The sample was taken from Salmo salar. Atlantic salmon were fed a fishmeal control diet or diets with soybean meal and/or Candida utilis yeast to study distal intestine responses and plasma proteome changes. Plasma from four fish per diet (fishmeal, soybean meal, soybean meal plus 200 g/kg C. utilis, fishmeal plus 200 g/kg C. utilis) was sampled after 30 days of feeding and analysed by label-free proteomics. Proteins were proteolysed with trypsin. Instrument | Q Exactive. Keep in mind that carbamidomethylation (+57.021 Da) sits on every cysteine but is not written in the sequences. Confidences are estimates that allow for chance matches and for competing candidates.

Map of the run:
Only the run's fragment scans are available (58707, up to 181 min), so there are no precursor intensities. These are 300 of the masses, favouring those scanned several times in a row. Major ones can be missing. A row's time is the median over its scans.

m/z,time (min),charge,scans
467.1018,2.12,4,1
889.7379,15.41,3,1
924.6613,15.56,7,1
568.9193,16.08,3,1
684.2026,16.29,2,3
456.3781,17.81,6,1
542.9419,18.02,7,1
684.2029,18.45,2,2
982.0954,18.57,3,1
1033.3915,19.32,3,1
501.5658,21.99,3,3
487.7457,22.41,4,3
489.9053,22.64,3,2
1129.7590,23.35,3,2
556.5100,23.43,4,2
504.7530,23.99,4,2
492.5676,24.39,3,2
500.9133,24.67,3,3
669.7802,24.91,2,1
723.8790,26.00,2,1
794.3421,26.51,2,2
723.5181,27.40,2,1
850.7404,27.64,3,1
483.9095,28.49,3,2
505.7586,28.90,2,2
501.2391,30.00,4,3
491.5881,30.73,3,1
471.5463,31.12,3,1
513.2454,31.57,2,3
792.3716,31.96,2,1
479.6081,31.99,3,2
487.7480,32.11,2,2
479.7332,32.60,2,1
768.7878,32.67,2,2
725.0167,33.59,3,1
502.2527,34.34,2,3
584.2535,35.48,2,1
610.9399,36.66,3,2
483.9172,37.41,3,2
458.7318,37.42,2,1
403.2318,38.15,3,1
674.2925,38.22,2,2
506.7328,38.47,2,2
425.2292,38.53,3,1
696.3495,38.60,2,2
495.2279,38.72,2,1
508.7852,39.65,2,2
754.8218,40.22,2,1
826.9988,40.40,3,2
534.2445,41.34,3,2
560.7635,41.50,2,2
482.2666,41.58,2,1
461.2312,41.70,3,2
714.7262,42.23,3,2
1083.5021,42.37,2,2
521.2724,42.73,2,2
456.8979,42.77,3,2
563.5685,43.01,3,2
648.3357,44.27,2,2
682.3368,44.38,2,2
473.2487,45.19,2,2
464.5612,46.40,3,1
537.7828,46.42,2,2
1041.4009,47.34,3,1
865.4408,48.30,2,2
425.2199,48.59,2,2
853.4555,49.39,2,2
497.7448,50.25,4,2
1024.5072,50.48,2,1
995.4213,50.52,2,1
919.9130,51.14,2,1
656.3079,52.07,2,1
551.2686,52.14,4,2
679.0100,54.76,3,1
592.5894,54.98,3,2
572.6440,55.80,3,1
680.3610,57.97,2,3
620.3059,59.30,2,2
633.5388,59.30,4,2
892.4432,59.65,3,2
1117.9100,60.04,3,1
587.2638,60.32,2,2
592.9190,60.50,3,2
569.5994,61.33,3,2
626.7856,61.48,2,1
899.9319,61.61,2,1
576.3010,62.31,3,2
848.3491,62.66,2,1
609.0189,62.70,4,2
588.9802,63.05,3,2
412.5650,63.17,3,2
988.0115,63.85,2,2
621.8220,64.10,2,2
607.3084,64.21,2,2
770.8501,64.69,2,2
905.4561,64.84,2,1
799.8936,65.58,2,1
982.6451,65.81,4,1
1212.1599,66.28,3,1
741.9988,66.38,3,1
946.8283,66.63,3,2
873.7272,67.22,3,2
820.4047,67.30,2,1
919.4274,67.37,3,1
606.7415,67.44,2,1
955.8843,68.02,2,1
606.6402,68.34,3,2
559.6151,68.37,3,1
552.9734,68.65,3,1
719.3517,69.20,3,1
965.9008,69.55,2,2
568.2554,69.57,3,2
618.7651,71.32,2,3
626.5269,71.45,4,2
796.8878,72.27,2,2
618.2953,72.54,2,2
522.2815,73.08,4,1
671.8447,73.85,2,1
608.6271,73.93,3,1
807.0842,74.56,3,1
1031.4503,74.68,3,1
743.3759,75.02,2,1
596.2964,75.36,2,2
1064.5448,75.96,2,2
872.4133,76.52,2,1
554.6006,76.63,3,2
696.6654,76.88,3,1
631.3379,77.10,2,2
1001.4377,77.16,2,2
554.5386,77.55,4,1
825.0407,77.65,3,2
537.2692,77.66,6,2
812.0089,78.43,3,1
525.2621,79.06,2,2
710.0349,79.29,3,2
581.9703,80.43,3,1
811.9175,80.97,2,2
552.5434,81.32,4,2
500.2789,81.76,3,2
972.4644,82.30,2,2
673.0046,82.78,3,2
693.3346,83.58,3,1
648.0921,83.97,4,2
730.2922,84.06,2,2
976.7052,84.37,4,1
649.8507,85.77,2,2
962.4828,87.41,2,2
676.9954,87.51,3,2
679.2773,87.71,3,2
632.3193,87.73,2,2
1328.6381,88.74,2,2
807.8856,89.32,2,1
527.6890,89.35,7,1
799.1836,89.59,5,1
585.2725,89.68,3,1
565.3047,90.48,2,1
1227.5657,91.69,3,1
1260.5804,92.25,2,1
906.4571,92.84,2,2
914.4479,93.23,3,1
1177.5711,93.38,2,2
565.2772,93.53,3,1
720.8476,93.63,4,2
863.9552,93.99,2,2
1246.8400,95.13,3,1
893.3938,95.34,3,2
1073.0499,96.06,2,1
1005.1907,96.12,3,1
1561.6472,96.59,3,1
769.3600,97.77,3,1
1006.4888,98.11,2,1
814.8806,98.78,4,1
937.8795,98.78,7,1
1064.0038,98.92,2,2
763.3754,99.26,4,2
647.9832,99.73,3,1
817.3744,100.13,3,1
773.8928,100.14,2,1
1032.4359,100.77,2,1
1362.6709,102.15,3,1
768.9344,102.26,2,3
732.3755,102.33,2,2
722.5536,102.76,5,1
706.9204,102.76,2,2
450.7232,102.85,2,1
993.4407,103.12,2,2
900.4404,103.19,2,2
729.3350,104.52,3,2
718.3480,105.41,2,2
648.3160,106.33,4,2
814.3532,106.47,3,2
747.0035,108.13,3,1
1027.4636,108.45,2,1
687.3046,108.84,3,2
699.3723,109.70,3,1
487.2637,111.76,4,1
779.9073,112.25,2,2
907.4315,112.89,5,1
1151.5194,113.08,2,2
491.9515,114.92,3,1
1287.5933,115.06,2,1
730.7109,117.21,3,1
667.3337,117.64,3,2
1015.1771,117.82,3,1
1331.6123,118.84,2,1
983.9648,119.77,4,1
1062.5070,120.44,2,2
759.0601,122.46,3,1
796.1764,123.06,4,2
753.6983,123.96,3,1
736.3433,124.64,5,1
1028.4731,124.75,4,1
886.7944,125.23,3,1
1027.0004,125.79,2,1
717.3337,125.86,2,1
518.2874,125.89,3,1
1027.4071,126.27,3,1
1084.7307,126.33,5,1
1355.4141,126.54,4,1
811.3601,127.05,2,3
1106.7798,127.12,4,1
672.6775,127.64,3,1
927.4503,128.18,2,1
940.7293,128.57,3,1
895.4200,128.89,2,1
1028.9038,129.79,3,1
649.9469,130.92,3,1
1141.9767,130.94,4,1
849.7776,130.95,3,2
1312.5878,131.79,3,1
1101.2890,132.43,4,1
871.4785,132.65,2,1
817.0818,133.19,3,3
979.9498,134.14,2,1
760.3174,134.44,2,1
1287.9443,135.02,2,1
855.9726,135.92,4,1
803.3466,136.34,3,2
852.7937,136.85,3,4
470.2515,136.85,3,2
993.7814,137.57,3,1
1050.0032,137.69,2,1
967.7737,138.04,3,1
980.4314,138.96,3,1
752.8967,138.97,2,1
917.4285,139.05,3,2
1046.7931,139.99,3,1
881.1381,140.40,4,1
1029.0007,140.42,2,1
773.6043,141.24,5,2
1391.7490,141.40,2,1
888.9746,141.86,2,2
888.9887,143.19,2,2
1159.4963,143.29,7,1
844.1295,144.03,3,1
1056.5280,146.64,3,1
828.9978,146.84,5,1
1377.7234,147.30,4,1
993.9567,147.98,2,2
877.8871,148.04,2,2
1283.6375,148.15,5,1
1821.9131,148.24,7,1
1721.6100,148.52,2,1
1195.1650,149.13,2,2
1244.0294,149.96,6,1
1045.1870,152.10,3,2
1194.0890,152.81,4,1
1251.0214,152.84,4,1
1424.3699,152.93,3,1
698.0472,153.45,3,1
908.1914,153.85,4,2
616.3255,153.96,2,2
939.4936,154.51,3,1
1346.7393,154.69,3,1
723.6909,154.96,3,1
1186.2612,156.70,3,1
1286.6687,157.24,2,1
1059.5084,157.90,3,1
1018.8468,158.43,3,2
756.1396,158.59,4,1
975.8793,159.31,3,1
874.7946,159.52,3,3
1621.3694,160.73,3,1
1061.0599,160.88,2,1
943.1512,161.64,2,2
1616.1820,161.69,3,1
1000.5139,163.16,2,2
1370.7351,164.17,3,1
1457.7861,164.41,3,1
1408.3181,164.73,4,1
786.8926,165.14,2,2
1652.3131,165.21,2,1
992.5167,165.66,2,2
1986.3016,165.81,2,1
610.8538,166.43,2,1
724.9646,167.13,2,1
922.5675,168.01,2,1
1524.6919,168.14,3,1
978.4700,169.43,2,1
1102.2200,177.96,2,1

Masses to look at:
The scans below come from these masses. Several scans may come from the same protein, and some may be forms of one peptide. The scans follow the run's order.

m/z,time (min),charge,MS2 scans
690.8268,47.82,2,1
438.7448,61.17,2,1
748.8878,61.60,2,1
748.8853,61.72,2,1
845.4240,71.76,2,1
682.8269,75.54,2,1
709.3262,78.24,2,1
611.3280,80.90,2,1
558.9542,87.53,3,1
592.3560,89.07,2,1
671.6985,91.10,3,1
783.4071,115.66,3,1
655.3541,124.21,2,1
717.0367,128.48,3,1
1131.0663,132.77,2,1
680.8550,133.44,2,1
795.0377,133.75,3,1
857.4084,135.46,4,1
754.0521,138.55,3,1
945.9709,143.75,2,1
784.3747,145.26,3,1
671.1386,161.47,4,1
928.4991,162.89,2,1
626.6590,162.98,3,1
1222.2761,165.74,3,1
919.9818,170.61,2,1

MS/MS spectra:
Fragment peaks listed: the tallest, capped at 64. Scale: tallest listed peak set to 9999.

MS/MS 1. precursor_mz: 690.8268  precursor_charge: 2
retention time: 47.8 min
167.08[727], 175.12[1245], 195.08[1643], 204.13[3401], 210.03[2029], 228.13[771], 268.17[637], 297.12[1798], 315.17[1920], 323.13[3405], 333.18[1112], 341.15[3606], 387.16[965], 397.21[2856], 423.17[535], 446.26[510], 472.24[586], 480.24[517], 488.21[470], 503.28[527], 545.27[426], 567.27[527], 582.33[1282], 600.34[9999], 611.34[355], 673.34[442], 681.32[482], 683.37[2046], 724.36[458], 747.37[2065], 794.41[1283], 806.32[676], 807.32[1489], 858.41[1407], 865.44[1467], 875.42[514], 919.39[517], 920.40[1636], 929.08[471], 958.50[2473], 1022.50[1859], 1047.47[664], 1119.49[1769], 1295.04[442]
Peptide candidates:
1) ETQFQM(ox)PGLEGK	99%
Matched peaks:
m/z 204.13: y2
m/z 268.17: int. PGL
m/z 315.17: y3-H2O
m/z 333.18: y3
m/z 341.15: b3-H2O
m/z 397.21: int. PGLE
m/z 423.17: int. FQM(ox)
m/z 446.26: y4
m/z 488.21: b4-H2O
m/z 503.28: y5
m/z 567.27: y10-NH3++
m/z 582.33: y6-H2O
m/z 600.34: y6
m/z 683.37: y7-CH4SO
m/z 747.37: y7
m/z 858.41: y8-NH3
m/z 875.42: y8
m/z 958.50: y9-CH4SO
m/z 1022.50: y9

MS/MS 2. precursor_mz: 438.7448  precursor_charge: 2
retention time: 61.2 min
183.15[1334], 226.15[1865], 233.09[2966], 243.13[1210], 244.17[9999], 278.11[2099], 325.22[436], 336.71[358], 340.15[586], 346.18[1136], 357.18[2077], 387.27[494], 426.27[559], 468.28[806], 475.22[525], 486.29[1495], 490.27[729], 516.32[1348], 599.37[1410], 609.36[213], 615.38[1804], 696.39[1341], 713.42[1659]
Peptide candidates:
1) YNIELPK	99%
Matched peaks:
m/z 226.15: y2-H2O
m/z 243.13: int. IE
m/z 244.17: y2
m/z 278.11: b2
m/z 357.18: int. NIE
m/z 468.28: y4-H2O
m/z 486.29: y4
m/z 599.37: y5
m/z 696.39: y6-NH3
m/z 713.42: y6
Probably mixed in: TKLM(ox)PIVEIVR/3 at m/z 438.93, with y3 387.27, b4 490.27, y4 516.32, y5 615.38

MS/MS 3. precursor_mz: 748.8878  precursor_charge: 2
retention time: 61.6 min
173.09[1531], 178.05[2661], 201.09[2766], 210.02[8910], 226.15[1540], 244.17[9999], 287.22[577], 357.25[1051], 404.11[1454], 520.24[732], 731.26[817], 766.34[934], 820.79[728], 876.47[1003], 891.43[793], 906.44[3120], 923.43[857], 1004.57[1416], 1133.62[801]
Peptide candidates:
1) AEYEKYNIELPK	99%
Matched peaks:
m/z 173.09: a2
m/z 201.09: b2
m/z 226.15: y2-H2O
m/z 244.17: y2
m/z 357.25: y3
m/z 520.24: int. YNIE
m/z 766.34: b6-H2O
m/z 876.47: y7
m/z 1004.57: y8
m/z 1133.62: y9

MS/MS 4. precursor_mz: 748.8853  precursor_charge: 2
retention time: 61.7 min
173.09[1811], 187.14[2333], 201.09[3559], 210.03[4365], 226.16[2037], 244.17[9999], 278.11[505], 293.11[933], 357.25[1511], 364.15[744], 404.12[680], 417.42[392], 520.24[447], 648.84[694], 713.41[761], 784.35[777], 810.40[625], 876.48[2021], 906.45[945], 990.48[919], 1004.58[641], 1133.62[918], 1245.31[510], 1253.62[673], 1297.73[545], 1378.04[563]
The same precursor as scan 3 and at about the same time. Recurring here: that scan's b2, y2, y3, y7, y8 and y9.
Peptide candidates:
1) AEYEKYNIELPK	99%
Matched peaks:
m/z 173.09: a2
m/z 201.09: b2
m/z 226.16: y2-H2O
m/z 244.17: y2
m/z 278.11: int. YN
m/z 293.11: int. EY
m/z 357.25: y3
m/z 364.15: b3
m/z 520.24: int. YNIE
m/z 648.84: y10++
m/z 713.41: y6
m/z 784.35: b6
m/z 876.48: y7
m/z 1004.58: y8
m/z 1133.62: y9

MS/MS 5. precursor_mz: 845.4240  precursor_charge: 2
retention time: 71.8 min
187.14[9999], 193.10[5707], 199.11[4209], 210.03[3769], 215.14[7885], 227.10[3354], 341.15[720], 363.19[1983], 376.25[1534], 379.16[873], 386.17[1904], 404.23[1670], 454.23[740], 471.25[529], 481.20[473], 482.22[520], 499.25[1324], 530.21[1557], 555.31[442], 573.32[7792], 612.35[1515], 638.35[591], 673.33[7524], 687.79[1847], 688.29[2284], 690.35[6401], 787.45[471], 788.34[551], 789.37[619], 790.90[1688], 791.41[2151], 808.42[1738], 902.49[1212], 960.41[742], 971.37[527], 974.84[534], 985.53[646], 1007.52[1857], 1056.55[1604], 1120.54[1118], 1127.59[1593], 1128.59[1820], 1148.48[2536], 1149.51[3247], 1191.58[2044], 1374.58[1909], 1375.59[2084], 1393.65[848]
Peptide candidates:
1) AAENIAAM(ox)DLTPITDK	90%
Matched peaks:
m/z 363.19: y3
m/z 386.17: b4
m/z 471.25: a5
m/z 482.22: b5-NH3
m/z 499.25: b5
m/z 555.31: y5-H2O
m/z 573.32: y5
m/z 787.45: y7
m/z 902.49: y8
m/z 1056.55: y10-CH4SO
m/z 1120.54: y10
m/z 1127.59: y11-CH4SO
m/z 1128.59: y11-CH4SO isotope
m/z 1191.58: y11

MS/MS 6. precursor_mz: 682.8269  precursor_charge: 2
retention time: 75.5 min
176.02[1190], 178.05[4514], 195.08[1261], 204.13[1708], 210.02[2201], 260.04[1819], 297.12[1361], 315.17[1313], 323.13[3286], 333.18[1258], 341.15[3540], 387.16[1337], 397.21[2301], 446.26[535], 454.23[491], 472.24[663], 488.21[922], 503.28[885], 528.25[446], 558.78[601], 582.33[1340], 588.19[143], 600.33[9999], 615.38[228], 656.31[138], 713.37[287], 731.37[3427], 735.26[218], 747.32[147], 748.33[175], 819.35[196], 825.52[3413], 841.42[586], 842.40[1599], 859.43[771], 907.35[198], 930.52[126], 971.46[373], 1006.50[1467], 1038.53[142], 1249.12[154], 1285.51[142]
Against scan 1, the neutral mass is about 16.00 Da lighter. Shared peaks include that scan's y2, y3, y4, y5 and y6. Moved by the same mass: that scan's y7 to 731.37, y8 to 859.43, y9 to 1006.50.
Peptide candidates:
1) ETQFQMPGLEGK	99%
Matched peaks:
m/z 204.13: y2
m/z 315.17: y3-H2O
m/z 333.18: y3
m/z 341.15: b3-H2O
m/z 397.21: int. PGLE
m/z 446.26: y4
m/z 454.23: int. PGLEG
m/z 488.21: b4-H2O
m/z 503.28: y5
m/z 558.78: y10-H2O++
m/z 582.33: y6-H2O
m/z 600.33: y6
m/z 731.37: y7
m/z 747.32: b6-H2O
m/z 841.42: y8-H2O
m/z 842.40: y8-NH3
m/z 859.43: y8
m/z 1006.50: y9

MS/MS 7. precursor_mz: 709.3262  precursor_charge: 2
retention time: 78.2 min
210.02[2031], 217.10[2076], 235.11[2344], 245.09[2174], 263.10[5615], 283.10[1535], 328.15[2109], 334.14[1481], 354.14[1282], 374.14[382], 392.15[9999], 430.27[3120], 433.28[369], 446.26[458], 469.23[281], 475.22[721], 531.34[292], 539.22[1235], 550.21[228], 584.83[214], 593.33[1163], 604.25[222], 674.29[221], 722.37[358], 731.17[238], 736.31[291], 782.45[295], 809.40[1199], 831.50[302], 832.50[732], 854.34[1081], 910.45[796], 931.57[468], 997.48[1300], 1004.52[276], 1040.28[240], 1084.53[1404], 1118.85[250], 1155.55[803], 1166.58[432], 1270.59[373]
Peptide candidates:
1) FDASSTSEFDALK	99%
Matched peaks:
m/z 235.11: a2
m/z 245.09: b2-H2O
m/z 263.10: b2
m/z 334.14: b3
m/z 392.15: int. EFD
m/z 446.26: y4
m/z 593.33: y5
m/z 722.37: y6
m/z 809.40: y7
m/z 910.45: y8
m/z 997.48: y9
m/z 1084.53: y10
m/z 1155.55: y11
m/z 1270.59: y12

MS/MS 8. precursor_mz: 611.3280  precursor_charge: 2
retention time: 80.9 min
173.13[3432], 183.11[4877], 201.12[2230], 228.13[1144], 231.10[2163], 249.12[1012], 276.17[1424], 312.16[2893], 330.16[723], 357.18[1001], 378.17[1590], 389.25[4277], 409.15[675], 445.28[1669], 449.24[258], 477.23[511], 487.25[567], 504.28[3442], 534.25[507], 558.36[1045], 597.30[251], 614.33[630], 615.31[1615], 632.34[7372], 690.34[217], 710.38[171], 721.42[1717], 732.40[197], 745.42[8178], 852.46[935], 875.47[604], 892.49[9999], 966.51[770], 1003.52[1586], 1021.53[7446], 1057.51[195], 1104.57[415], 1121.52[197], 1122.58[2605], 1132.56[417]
Peptide candidates:
1) VTEFLQDITR	99%
Matched peaks:
m/z 173.13: a2
m/z 183.11: b2-H2O
m/z 201.12: b2
m/z 231.10: int. TE
m/z 276.17: y2
m/z 312.16: b3-H2O
m/z 330.16: b3
m/z 357.18: int. LQD
m/z 378.17: int. TEF
m/z 389.25: y3
m/z 449.24: a4
m/z 477.23: b4
m/z 487.25: y4-NH3
m/z 504.28: y4
m/z 614.33: y5-H2O
m/z 615.31: y5-NH3
m/z 632.34: y5
m/z 745.42: y6
m/z 875.47: y7-NH3
m/z 892.49: y7
m/z 1003.52: y8-H2O
m/z 1021.53: y8
m/z 1104.57: y9-H2O
m/z 1122.58: y9

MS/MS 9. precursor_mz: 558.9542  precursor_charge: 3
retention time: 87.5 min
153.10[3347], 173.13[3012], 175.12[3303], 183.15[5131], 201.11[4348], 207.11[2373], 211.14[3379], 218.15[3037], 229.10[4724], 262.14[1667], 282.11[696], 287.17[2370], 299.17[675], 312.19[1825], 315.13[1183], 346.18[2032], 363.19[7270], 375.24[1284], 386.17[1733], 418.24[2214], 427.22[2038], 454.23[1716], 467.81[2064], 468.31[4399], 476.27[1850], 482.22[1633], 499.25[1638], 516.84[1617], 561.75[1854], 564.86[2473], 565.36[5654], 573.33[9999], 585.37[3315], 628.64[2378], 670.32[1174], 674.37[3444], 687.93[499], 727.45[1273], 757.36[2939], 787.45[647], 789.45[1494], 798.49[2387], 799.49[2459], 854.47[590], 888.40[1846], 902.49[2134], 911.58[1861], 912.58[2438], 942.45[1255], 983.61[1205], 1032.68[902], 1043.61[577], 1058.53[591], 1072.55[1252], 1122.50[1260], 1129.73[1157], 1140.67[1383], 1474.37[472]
Peptide candidates:
1) AAENIAAMDLTPITDK isolated at M+1	99%
Matched peaks:
m/z 262.14: y2
m/z 287.17: y5++
m/z 299.17: int. NIA
m/z 312.19: int. LTP
m/z 315.13: int. AEN
m/z 363.19: y3
m/z 386.17: b4
m/z 427.22: int. DLTP
m/z 476.27: y4
m/z 482.22: b5-NH3
m/z 499.25: b5
m/z 573.33: y5
m/z 674.37: y6
m/z 787.45: y7

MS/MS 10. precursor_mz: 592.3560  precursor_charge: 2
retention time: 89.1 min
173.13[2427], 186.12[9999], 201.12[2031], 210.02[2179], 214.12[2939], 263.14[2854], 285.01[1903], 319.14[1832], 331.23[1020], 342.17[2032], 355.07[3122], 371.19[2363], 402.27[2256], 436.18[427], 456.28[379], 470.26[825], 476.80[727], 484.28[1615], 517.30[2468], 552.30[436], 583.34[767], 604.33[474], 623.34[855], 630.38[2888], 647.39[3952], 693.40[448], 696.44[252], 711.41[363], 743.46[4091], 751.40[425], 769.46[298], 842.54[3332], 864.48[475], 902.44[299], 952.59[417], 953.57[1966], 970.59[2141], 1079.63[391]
Peptide candidates:
1) NVQVLLDAAIK	99%
Matched peaks:
m/z 186.12: a2
m/z 214.12: b2
m/z 331.23: y3
m/z 371.19: int. LDAA
m/z 402.27: y4
m/z 476.80: y9-H2O++
m/z 517.30: y5
m/z 583.34: prec-H2O++
m/z 630.38: y6
m/z 743.46: y7
m/z 842.54: y8
m/z 952.59: y9-H2O
m/z 953.57: y9-NH3
m/z 970.59: y9

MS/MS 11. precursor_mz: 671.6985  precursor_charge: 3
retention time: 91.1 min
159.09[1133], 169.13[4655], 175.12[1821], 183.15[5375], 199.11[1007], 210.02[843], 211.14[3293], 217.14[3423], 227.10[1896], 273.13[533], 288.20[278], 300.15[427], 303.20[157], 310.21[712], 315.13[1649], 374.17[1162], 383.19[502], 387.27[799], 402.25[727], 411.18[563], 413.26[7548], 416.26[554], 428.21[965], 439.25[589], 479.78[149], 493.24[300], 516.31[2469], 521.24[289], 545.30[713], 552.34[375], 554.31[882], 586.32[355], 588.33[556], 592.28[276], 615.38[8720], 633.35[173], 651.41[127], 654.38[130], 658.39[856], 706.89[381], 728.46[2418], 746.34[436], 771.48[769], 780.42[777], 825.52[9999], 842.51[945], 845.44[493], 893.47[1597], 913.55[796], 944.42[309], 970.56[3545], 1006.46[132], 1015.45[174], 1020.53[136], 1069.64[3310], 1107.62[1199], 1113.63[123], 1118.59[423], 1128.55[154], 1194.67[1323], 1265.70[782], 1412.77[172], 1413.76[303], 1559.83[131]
Peptide candidates:
1) KVPEFFASHGAALLEQIR	90%
Matched peaks:
m/z 175.12: y1
m/z 211.14: b2-NH3
m/z 288.20: y2
m/z 374.17: int. PEF
m/z 416.26: y3
m/z 521.24: int. PEFF
m/z 545.30: y4
m/z 554.31: y10++
m/z 592.28: int. PEFFA
m/z 633.35: y12++
m/z 658.39: y5
m/z 706.89: y13++
m/z 771.48: y6
m/z 780.42: y14++
m/z 842.51: y7
m/z 893.47: y16++
m/z 913.55: y8
m/z 970.56: y9
m/z 1107.62: y10
m/z 1194.67: y11
m/z 1265.70: y12
m/z 1412.77: y13
m/z 1559.83: y14

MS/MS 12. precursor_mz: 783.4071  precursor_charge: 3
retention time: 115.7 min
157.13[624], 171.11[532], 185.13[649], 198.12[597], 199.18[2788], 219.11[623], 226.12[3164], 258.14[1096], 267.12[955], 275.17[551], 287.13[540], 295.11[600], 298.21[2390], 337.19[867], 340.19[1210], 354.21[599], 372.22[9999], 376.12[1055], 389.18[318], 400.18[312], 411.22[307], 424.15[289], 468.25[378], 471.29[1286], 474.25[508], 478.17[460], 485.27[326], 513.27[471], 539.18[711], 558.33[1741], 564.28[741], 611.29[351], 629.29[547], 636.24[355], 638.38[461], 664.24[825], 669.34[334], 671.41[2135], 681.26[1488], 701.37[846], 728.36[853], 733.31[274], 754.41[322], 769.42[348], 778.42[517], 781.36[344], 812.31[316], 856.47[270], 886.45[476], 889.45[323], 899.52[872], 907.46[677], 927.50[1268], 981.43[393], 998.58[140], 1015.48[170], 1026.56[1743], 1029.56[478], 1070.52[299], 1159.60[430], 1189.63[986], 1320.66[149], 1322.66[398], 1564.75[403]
Peptide candidates:
1) AKVPEIMSAVYMEDILSVPQK	90%
Matched peaks:
m/z 171.11: int. AV
m/z 198.12: int. PQ-CO
m/z 226.12: int. PQ
m/z 258.14: y2-NH3
m/z 267.12: int. YM-CO
m/z 275.17: y2
m/z 295.11: int. YM
m/z 340.19: int. PEI
m/z 354.21: y3-H2O
m/z 372.22: y3
m/z 376.12: int. MED
m/z 389.18: int. MSAV
m/z 424.15: int. YME
m/z 471.29: y4
m/z 539.18: int. YMED
m/z 558.33: y5
m/z 629.29: int. PEIMSA
m/z 638.38: b6
m/z 671.41: y6
m/z 769.42: b7
m/z 856.47: b8
m/z 899.52: y8
m/z 927.50: b9
m/z 998.58: a10
m/z 1026.56: b10
m/z 1159.60: y10
m/z 1189.63: b11
m/z 1320.66: b12
m/z 1322.66: y11
m/z 1564.75: b14

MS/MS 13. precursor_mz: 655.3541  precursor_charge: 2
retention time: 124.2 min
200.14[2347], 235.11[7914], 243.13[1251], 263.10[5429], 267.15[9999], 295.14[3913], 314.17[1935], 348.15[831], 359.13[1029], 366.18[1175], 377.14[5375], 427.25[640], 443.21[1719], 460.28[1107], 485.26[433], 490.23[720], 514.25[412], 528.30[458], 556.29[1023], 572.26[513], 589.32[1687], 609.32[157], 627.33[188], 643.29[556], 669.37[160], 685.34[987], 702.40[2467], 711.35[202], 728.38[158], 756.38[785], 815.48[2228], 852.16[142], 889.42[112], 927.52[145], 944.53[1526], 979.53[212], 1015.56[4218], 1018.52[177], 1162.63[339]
Peptide candidates:
1) FFAELIEEAIK	99%
Matched peaks:
m/z 243.13: int. EL
m/z 267.15: a2
m/z 295.14: b2
m/z 314.17: int. AEL
m/z 348.15: int. FAE
m/z 366.18: b3
m/z 427.25: int. AELI
m/z 443.21: int. IEEA
m/z 460.28: y4
m/z 485.26: int. ELIE
m/z 589.32: y5
m/z 702.40: y6
m/z 815.48: y7
m/z 944.53: y8
m/z 1015.56: y9
m/z 1162.63: y10

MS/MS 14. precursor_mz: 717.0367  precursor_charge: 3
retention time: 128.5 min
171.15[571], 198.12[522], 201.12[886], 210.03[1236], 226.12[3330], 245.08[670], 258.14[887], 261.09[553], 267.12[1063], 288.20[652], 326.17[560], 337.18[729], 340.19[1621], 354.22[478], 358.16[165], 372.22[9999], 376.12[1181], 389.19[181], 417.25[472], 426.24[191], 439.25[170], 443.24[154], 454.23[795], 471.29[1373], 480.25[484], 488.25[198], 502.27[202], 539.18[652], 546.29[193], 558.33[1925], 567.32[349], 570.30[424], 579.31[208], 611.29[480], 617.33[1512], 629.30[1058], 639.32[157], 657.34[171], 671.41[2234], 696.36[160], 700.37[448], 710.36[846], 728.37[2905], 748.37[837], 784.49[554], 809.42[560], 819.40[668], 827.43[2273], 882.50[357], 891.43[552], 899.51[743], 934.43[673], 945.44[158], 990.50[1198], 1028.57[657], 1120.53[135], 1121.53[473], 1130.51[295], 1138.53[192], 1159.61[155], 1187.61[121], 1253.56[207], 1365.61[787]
Compared with scan 12, the neutral mass is about 199.11 Da lighter. Recurring here: scan 12's y3, y4, y5, y6, y8 and y10. Moved by the same mass: that scan's b10 to 827.43 (b8 here), b11 to 990.50 (b9 here), b12 to 1121.53 (b10 here), b14 to 1365.61 (b12 here).
Peptide candidates:
1) VPEIMSAVYMEDILSVPQK	99%
Matched peaks:
m/z 198.12: int. PQ-CO
m/z 201.12: int. LS
m/z 226.12: int. PQ
m/z 245.08: int. ED
m/z 258.14: y2-NH3
m/z 261.09: int. ME
m/z 326.17: b3
m/z 340.19: int. PEI
m/z 354.22: y3-H2O
m/z 358.16: int. EDI
m/z 372.22: y3
m/z 376.12: int. MED
m/z 389.19: int. MSAV
m/z 439.25: b4
m/z 471.29: y4
m/z 539.18: int. YMED
m/z 558.33: y5
m/z 570.30: b5
m/z 629.30: int. PEIMSA
m/z 639.32: b6-H2O
m/z 657.34: b6
m/z 671.41: y6
m/z 700.37: a7
m/z 710.36: b7-H2O
m/z 728.37: b7
m/z 784.49: y7
m/z 809.42: b8-H2O
m/z 827.43: b8
m/z 882.50: y8-NH3
m/z 899.51: y8
m/z 990.50: b9
m/z 1028.57: y9
m/z 1121.53: b10
m/z 1159.61: y10
m/z 1365.61: b12

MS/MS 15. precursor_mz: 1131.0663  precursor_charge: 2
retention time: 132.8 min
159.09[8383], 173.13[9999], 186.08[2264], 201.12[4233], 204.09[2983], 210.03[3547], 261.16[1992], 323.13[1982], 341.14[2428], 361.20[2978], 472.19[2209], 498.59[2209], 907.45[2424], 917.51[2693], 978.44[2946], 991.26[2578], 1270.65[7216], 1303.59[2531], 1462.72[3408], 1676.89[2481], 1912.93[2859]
Peptide candidates:
1) NPEMITIGIDMEPIFN(deam)AINK	70%
2) NPEMITIGIDMEPIFNAIN(deam)K	10%
Matched peaks, assuming the first:
m/z 261.16: y2
m/z 323.13: b3-H2O
m/z 341.14: b3
m/z 472.19: b4
m/z 917.51: y8
m/z 1462.72: y13
m/z 1676.89: y15

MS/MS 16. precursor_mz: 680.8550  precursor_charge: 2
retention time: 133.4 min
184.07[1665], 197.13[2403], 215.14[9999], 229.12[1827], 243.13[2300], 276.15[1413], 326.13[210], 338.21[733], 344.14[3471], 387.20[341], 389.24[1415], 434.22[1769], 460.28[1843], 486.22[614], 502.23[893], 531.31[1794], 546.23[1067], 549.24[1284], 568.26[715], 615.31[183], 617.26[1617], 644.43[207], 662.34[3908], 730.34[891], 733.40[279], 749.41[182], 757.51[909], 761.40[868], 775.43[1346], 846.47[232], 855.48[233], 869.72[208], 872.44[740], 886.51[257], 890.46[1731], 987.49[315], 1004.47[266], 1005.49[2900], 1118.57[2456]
Peptide candidates:
1) EILDDLMAAIEK	99%
Matched peaks:
m/z 215.14: a2
m/z 229.12: int. LD
m/z 243.13: b2
m/z 276.15: y2
m/z 338.21: b3-H2O
m/z 344.14: int. LDD
m/z 387.20: int. LMAA
m/z 389.24: y3
m/z 460.28: y4
m/z 531.31: y5
m/z 568.26: b5-H2O
m/z 775.43: y7
m/z 872.44: y8-H2O
m/z 890.46: y8
m/z 987.49: y9-H2O
m/z 1005.49: y9
m/z 1118.57: y10

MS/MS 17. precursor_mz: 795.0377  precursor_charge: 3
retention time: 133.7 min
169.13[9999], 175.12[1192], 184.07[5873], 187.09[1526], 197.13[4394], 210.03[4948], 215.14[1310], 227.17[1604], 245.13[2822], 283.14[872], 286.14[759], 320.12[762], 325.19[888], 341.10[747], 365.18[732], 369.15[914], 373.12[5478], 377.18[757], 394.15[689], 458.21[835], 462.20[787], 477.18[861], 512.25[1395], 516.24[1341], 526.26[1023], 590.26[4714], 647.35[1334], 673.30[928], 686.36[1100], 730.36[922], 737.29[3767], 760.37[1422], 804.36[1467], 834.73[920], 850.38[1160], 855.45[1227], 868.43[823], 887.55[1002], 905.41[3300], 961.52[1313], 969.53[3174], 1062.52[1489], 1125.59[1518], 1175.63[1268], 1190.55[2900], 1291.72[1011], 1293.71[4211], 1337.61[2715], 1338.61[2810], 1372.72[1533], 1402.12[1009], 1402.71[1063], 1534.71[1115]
Peptide candidates:
1) M(ox)QSNIM(ox)IPVFGDLTYEFSMK	99%
Matched peaks:
m/z 320.12: int. FGD
m/z 365.18: y3
m/z 462.20: int. SNIM(ox)
m/z 477.18: b4
m/z 512.25: y4
m/z 516.24: int. PVFGD
m/z 526.26: b5-CH4SO
m/z 590.26: b5
m/z 673.30: b6-CH4SO
m/z 737.29: b6
m/z 804.36: y6
m/z 850.38: b7
m/z 905.41: y7
m/z 1190.55: y10
m/z 1337.61: y11
m/z 1338.61: y11 isotope

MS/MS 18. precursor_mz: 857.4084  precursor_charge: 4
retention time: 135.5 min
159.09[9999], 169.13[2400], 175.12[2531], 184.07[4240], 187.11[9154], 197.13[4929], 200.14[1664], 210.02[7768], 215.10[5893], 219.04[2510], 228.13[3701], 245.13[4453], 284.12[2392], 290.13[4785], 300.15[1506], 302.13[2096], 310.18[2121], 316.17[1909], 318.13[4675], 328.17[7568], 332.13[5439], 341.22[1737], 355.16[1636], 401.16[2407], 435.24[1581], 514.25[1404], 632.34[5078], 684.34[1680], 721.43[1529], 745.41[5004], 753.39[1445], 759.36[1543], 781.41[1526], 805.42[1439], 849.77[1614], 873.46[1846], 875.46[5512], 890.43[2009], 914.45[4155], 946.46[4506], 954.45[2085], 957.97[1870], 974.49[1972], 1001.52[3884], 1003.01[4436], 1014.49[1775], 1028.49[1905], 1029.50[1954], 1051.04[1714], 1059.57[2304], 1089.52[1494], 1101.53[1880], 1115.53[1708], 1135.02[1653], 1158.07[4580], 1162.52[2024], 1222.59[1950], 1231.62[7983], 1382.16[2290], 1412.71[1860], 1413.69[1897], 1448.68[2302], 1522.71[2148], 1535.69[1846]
Peptide candidates:
1) LTMWMSDVFSEAISTHAMSDIAQQIEEAKR isolated at M+1	90%
Matched peaks:
m/z 159.09: imm. W
m/z 175.12: y1
m/z 197.13: b2-H2O
m/z 284.12: int. SDV-H2O
m/z 300.15: int. DIA
m/z 302.13: int. SDV
m/z 328.17: b3-H2O
m/z 514.25: b4-H2O
m/z 632.34: y5
m/z 745.41: y6
m/z 873.46: y7
m/z 914.45: y16++
m/z 954.45: b17++
m/z 957.97: y17++
m/z 1001.52: y8
m/z 1014.49: y18++
m/z 1158.07: y21++
m/z 1222.59: y22-H2O++
m/z 1231.62: y22++
m/z 1382.16: y25++

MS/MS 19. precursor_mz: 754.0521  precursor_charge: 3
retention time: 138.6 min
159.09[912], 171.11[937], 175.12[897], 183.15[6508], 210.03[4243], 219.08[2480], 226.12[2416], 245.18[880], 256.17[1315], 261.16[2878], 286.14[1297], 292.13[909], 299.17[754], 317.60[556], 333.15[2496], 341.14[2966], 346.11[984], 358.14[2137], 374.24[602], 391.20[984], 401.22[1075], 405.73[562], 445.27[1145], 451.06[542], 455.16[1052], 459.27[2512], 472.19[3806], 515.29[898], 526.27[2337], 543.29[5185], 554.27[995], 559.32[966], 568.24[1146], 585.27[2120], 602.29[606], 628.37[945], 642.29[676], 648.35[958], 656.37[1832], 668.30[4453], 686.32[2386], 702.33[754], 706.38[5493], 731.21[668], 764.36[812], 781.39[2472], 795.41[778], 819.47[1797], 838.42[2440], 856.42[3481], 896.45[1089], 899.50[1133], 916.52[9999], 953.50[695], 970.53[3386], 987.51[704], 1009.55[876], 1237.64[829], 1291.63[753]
Peptide candidates:
1) NPEMITIGIDMEPIFNAINK	99%
Matched peaks:
m/z 171.11: int. IG
m/z 261.16: y2
m/z 286.14: int. GID
m/z 299.17: int. NAI
m/z 333.15: int. FNA
m/z 341.14: b3
m/z 358.14: int. PEM
m/z 374.24: y3
m/z 445.27: y4
m/z 455.16: b4-NH3
m/z 459.27: int. MITI
m/z 472.19: b4
m/z 543.29: int. PIFNA
m/z 559.32: y5
m/z 568.24: b5-NH3
m/z 585.27: b5
m/z 668.30: b6-H2O
m/z 686.32: b6
m/z 706.38: y6
m/z 781.39: b7-H2O
m/z 819.47: y7
m/z 838.42: b8-H2O
m/z 856.42: b8
m/z 899.50: y8-NH3
m/z 916.52: y8
m/z 1291.63: y11

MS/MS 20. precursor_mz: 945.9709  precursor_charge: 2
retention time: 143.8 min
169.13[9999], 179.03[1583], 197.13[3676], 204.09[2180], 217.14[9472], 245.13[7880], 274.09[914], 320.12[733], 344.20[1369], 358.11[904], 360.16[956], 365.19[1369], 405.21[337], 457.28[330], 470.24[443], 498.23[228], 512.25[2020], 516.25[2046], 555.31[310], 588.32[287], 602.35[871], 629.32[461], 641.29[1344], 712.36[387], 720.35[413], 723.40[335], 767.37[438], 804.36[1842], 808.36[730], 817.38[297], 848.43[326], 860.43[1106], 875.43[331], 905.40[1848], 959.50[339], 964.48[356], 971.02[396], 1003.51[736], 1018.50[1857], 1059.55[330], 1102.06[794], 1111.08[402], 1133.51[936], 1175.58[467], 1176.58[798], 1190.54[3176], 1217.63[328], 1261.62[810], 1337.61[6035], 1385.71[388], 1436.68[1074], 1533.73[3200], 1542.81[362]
Compared with scan 17, this peptide measures about 492.16 Da lighter. Recurring here: scan 17's y3, y4, y6, y7, y10 and y11. Shifted by that mass: scan 17's b6 to 245.13 (b2 here).
Peptide candidates:
1) IMIPVFGDLTYEFSMK	99%
Matched peaks:
m/z 169.13: int. PV-CO
m/z 197.13: int. PV
m/z 217.14: a2
m/z 245.13: b2
m/z 320.12: int. FGD
m/z 344.20: int. PVF
m/z 365.19: y3
m/z 457.28: int. IPVF
m/z 512.25: y4
m/z 516.25: int. PVFGD
m/z 641.29: y5
m/z 767.37: y13++
m/z 804.36: y6
m/z 905.40: y7
m/z 1018.50: y8
m/z 1133.51: y9
m/z 1190.54: y10
m/z 1337.61: y11
m/z 1436.68: y12
m/z 1533.73: y13

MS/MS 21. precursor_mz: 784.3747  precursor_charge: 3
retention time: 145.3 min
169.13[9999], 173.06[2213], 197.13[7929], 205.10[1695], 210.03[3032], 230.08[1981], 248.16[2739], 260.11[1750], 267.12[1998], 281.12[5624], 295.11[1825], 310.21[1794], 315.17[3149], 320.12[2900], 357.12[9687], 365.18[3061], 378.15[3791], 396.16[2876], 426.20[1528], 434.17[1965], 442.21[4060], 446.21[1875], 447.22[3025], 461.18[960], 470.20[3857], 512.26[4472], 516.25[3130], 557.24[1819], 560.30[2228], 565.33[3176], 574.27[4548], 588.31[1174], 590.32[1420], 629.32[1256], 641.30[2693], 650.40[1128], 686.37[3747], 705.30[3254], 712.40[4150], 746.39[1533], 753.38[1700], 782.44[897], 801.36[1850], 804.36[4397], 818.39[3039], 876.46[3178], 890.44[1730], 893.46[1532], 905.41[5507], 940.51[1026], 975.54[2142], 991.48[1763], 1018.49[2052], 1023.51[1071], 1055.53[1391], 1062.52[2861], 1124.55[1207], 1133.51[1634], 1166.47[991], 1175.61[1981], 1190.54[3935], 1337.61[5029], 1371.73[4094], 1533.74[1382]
Relative to scan 17, the neutral mass is about 31.99 Da lighter. Recurring here: scan 17's y3, y4, y6, y7, y10 and y11. Shifted by that mass: that scan's b6 to 705.30, b7 to 818.39.
Peptide candidates:
1) MQSNIMIPVFGDLTYEFSMK	99%
Matched peaks:
m/z 260.11: b2
m/z 310.21: int. IPV
m/z 315.17: int. SNI
m/z 320.12: int. FGD
m/z 365.18: y3
m/z 446.21: int. SNIM
m/z 461.18: b4
m/z 512.26: y4
m/z 516.25: int. PVFGD
m/z 557.24: b5-NH3
m/z 574.27: b5
m/z 641.30: y5
m/z 705.30: b6
m/z 801.36: b7-NH3
m/z 804.36: y6
m/z 818.39: b7
m/z 905.41: y7
m/z 1018.49: y8
m/z 1133.51: y9
m/z 1190.54: y10
m/z 1337.61: y11
m/z 1533.74: y13

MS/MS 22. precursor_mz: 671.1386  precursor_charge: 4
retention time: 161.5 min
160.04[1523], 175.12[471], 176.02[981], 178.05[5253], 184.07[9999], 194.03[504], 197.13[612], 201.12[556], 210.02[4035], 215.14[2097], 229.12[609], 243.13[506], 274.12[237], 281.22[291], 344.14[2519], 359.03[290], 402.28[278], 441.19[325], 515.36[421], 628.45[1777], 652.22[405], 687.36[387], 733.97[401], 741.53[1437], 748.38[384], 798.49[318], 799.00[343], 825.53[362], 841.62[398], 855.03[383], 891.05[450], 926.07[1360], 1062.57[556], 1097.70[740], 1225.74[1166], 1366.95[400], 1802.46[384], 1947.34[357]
Peptide candidates:
1) EILDDLMAAIEKIQEQVIIIVKR isolated at M+1	99%
Matched peaks:
m/z 175.12: y1
m/z 215.14: a2
m/z 243.13: b2
m/z 274.12: int. MAA
m/z 344.14: int. LDD
m/z 402.28: y3
m/z 515.36: y4
m/z 628.45: y5
m/z 733.97: y12++
m/z 741.53: y6
m/z 798.49: y13++
m/z 799.00: y13++ isotope
m/z 855.03: y14++
m/z 926.07: y16++
m/z 1097.70: y9
m/z 1225.74: y10

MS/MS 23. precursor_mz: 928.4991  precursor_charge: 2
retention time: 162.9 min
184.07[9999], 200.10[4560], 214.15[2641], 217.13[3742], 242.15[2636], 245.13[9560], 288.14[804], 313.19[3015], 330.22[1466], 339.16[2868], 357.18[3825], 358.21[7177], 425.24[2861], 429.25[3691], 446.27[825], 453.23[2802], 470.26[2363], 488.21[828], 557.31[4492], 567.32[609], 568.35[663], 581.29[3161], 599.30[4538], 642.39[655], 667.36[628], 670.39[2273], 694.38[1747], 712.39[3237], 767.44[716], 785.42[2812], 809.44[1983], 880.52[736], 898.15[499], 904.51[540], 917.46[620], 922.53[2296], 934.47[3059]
Peptide candidates:
1) QIDIEIPIPFIAQLDM	90%
Matched peaks:
m/z 214.15: a2
m/z 242.15: b2
m/z 313.19: int. IAQ
m/z 339.16: b3-H2O
m/z 357.18: b3
m/z 358.21: int. IPF
m/z 429.25: int. PFIA
m/z 453.23: b4-NH3
m/z 470.26: b4
m/z 488.21: y4-H2O
m/z 557.31: int. PFIAQ
m/z 568.35: int. PIPFI
m/z 581.29: b5-H2O
m/z 599.30: b5
m/z 670.39: int. PFIAQL
m/z 694.38: b6-H2O
m/z 712.39: b6
m/z 809.44: b7
m/z 904.51: b8-H2O
m/z 922.53: b8
m/z 934.47: y8

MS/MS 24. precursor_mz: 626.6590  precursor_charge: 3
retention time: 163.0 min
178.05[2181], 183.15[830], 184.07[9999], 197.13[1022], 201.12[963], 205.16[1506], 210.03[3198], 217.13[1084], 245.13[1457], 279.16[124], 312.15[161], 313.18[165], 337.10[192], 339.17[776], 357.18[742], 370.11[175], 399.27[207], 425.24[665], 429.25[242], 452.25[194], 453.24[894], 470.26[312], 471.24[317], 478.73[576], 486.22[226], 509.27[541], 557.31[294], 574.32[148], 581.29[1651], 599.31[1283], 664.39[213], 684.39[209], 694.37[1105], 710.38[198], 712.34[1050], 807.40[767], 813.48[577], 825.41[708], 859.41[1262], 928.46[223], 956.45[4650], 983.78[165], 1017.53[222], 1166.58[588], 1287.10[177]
Peptide candidates:
1) QIDIEIPIPFIAQLDM and a sodium ion in place of a proton (+21.982 Da), position not fixed by the fragments	40%
Matched peaks:
m/z 339.17: b3-H2O
m/z 357.18: b3
m/z 429.25: int. PFIA
m/z 452.25: b4-H2O
m/z 453.24: b4-NH3
m/z 470.26: b4
m/z 471.24: int. IDIE
m/z 557.31: int. PFIAQ
m/z 581.29: b5-H2O
m/z 599.31: b5
m/z 694.37: b6-H2O
m/z 712.34: y6
m/z 859.41: y7
m/z 956.45: y8
m/z 1166.58: y10

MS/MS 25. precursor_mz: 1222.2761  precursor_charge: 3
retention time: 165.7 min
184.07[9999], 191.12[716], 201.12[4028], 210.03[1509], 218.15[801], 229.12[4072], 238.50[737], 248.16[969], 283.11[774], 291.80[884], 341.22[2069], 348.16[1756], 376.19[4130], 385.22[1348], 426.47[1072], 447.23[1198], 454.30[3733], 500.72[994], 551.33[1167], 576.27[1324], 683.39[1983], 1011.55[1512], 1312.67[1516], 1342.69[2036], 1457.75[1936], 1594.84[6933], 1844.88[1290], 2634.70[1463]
Peptide candidates:
1) DLFAEMSIEQLNADIQSWIDSMIQSINAIHTK isolated at M+3	85%
Matched peaks:
m/z 201.12: a2
m/z 229.12: b2
m/z 248.16: y2
m/z 348.16: int. FAE
m/z 376.19: b3
m/z 385.22: y3
m/z 447.23: b4
m/z 551.33: y5-H2O
m/z 576.27: b5
m/z 683.39: y6
m/z 1011.55: y9
m/z 1342.69: y12
m/z 1457.75: y13

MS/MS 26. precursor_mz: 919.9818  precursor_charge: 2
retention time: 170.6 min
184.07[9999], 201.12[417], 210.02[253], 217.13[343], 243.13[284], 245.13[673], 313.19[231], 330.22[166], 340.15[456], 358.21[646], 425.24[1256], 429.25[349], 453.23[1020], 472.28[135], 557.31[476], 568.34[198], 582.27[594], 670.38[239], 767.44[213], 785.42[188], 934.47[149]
Relative to scan 23, this peptide measures about 17.03 Da lighter. The peaks in common include that scan's y8. Moved by the same mass: that scan's b3 to 340.15, b4 to 453.23, b5 to 582.27.
Peptide candidates:
1) (pyro)-QIDIEIPIPFIAQLDM	90%
Matched peaks:
m/z 340.15: b3
m/z 425.24: a4
m/z 453.23: b4
m/z 582.27: b5
m/z 934.47: y8

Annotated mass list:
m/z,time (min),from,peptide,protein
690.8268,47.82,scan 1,ETQFQM(ox)PGLEGK,Apolipoprotein B-100 (A0A1S3M854)
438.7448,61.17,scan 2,YNIELPK,Apolipoprotein B-100 (A0A1S3M854)
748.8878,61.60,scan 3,AEYEKYNIELPK,Apolipoprotein B-100 (A0A1S3M854)
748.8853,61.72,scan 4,AEYEKYNIELPK,Apolipoprotein B-100 (A0A1S3M854)
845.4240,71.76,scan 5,AAENIAAM(ox)DLTPITDK,Apolipoprotein B-100 (A0A1S3M854)
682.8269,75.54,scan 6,ETQFQMPGLEGK,Apolipoprotein B-100 (A0A1S3M854)
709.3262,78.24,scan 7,FDASSTSEFDALK,Apolipoprotein B-100 (A0A1S3M854)
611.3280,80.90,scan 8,VTEFLQDITR,Apolipoprotein B-100 (A0A1S3M854)
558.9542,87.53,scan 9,AAENIAAMDLTPITDK isolated at M+1,Apolipoprotein B-100 (A0A1S3M854)
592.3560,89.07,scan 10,NVQVLLDAAIK,Apolipoprotein B-100 (A0A1S3M854)
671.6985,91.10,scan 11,KVPEFFASHGAALLEQIR,Apolipoprotein B-100 (A0A1S3M854)
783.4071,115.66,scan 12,AKVPEIMSAVYMEDILSVPQK,Apolipoprotein B-100 (A0A1S3M854)
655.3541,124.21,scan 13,FFAELIEEAIK,Apolipoprotein B-100 (A0A1S3M854)
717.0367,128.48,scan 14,VPEIMSAVYMEDILSVPQK,Apolipoprotein B-100 (A0A1S3M854)
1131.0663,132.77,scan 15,NPEMITIGIDMEPIFN(deam)AINK (uncertain),"Apolipoprotein B-100 (A0A1S3M854), if the peptide is right"
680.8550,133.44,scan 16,EILDDLMAAIEK,Apolipoprotein B-100 (A0A1S3M854)
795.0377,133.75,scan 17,M(ox)QSNIM(ox)IPVFGDLTYEFSMK,Apolipoprotein B-100 (A0A1S3M854)
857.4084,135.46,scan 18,LTMWMSDVFSEAISTHAMSDIAQQIEEAKR isolated at M+1,Apolipoprotein B-100 (A0A1S3M854)
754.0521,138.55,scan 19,NPEMITIGIDMEPIFNAINK,Apolipoprotein B-100 (A0A1S3M854)
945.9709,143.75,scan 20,IMIPVFGDLTYEFSMK,Apolipoprotein B-100 (A0A1S3M854)
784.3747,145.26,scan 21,MQSNIMIPVFGDLTYEFSMK,Apolipoprotein B-100 (A0A1S3M854)
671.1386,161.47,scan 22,EILDDLMAAIEKIQEQVIIIVKR isolated at M+1,Apolipoprotein B-100 (A0A1S3M854)
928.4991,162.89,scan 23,QIDIEIPIPFIAQLDM,Apolipoprotein B-100 (A0A1S3M854)
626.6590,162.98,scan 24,QIDIEIPIPFIAQLDM with a sodium ion in place of a proton (+21.982 Da); the site is not settled (only a guess),"Apolipoprotein B-100 (A0A1S3M854), if the peptide is right"
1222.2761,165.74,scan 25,DLFAEMSIEQLNADIQSWIDSMIQSINAIHTK isolated at M+3,Apolipoprotein B-100 (A0A1S3M854)
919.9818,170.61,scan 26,(pyro)-QIDIEIPIPFIAQLDM,Apolipoprotein B-100 (A0A1S3M854)

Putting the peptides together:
- Scans 1, 2, 3, 4, 5, 6, 7, 8, 9, 10, 11, 12, 13, 14, 16, 17, 18, 19, 20, 21, 22, 23, 25 and 26: 19 peptides of Apolipoprotein B-100 (LOC106571178, A0A1S3M854). These scans cover residues 2677-2696, 2725-2736, 2789-2808, 2830-2842, 2992-3012, 3035-3050, 3065-3075, 3079-3090, 3103-3131, 3148-3170, 3209-3238, 3245-3286 and 3298-3313 of its 3313 residues. Scans 15 and 24 may belong here too.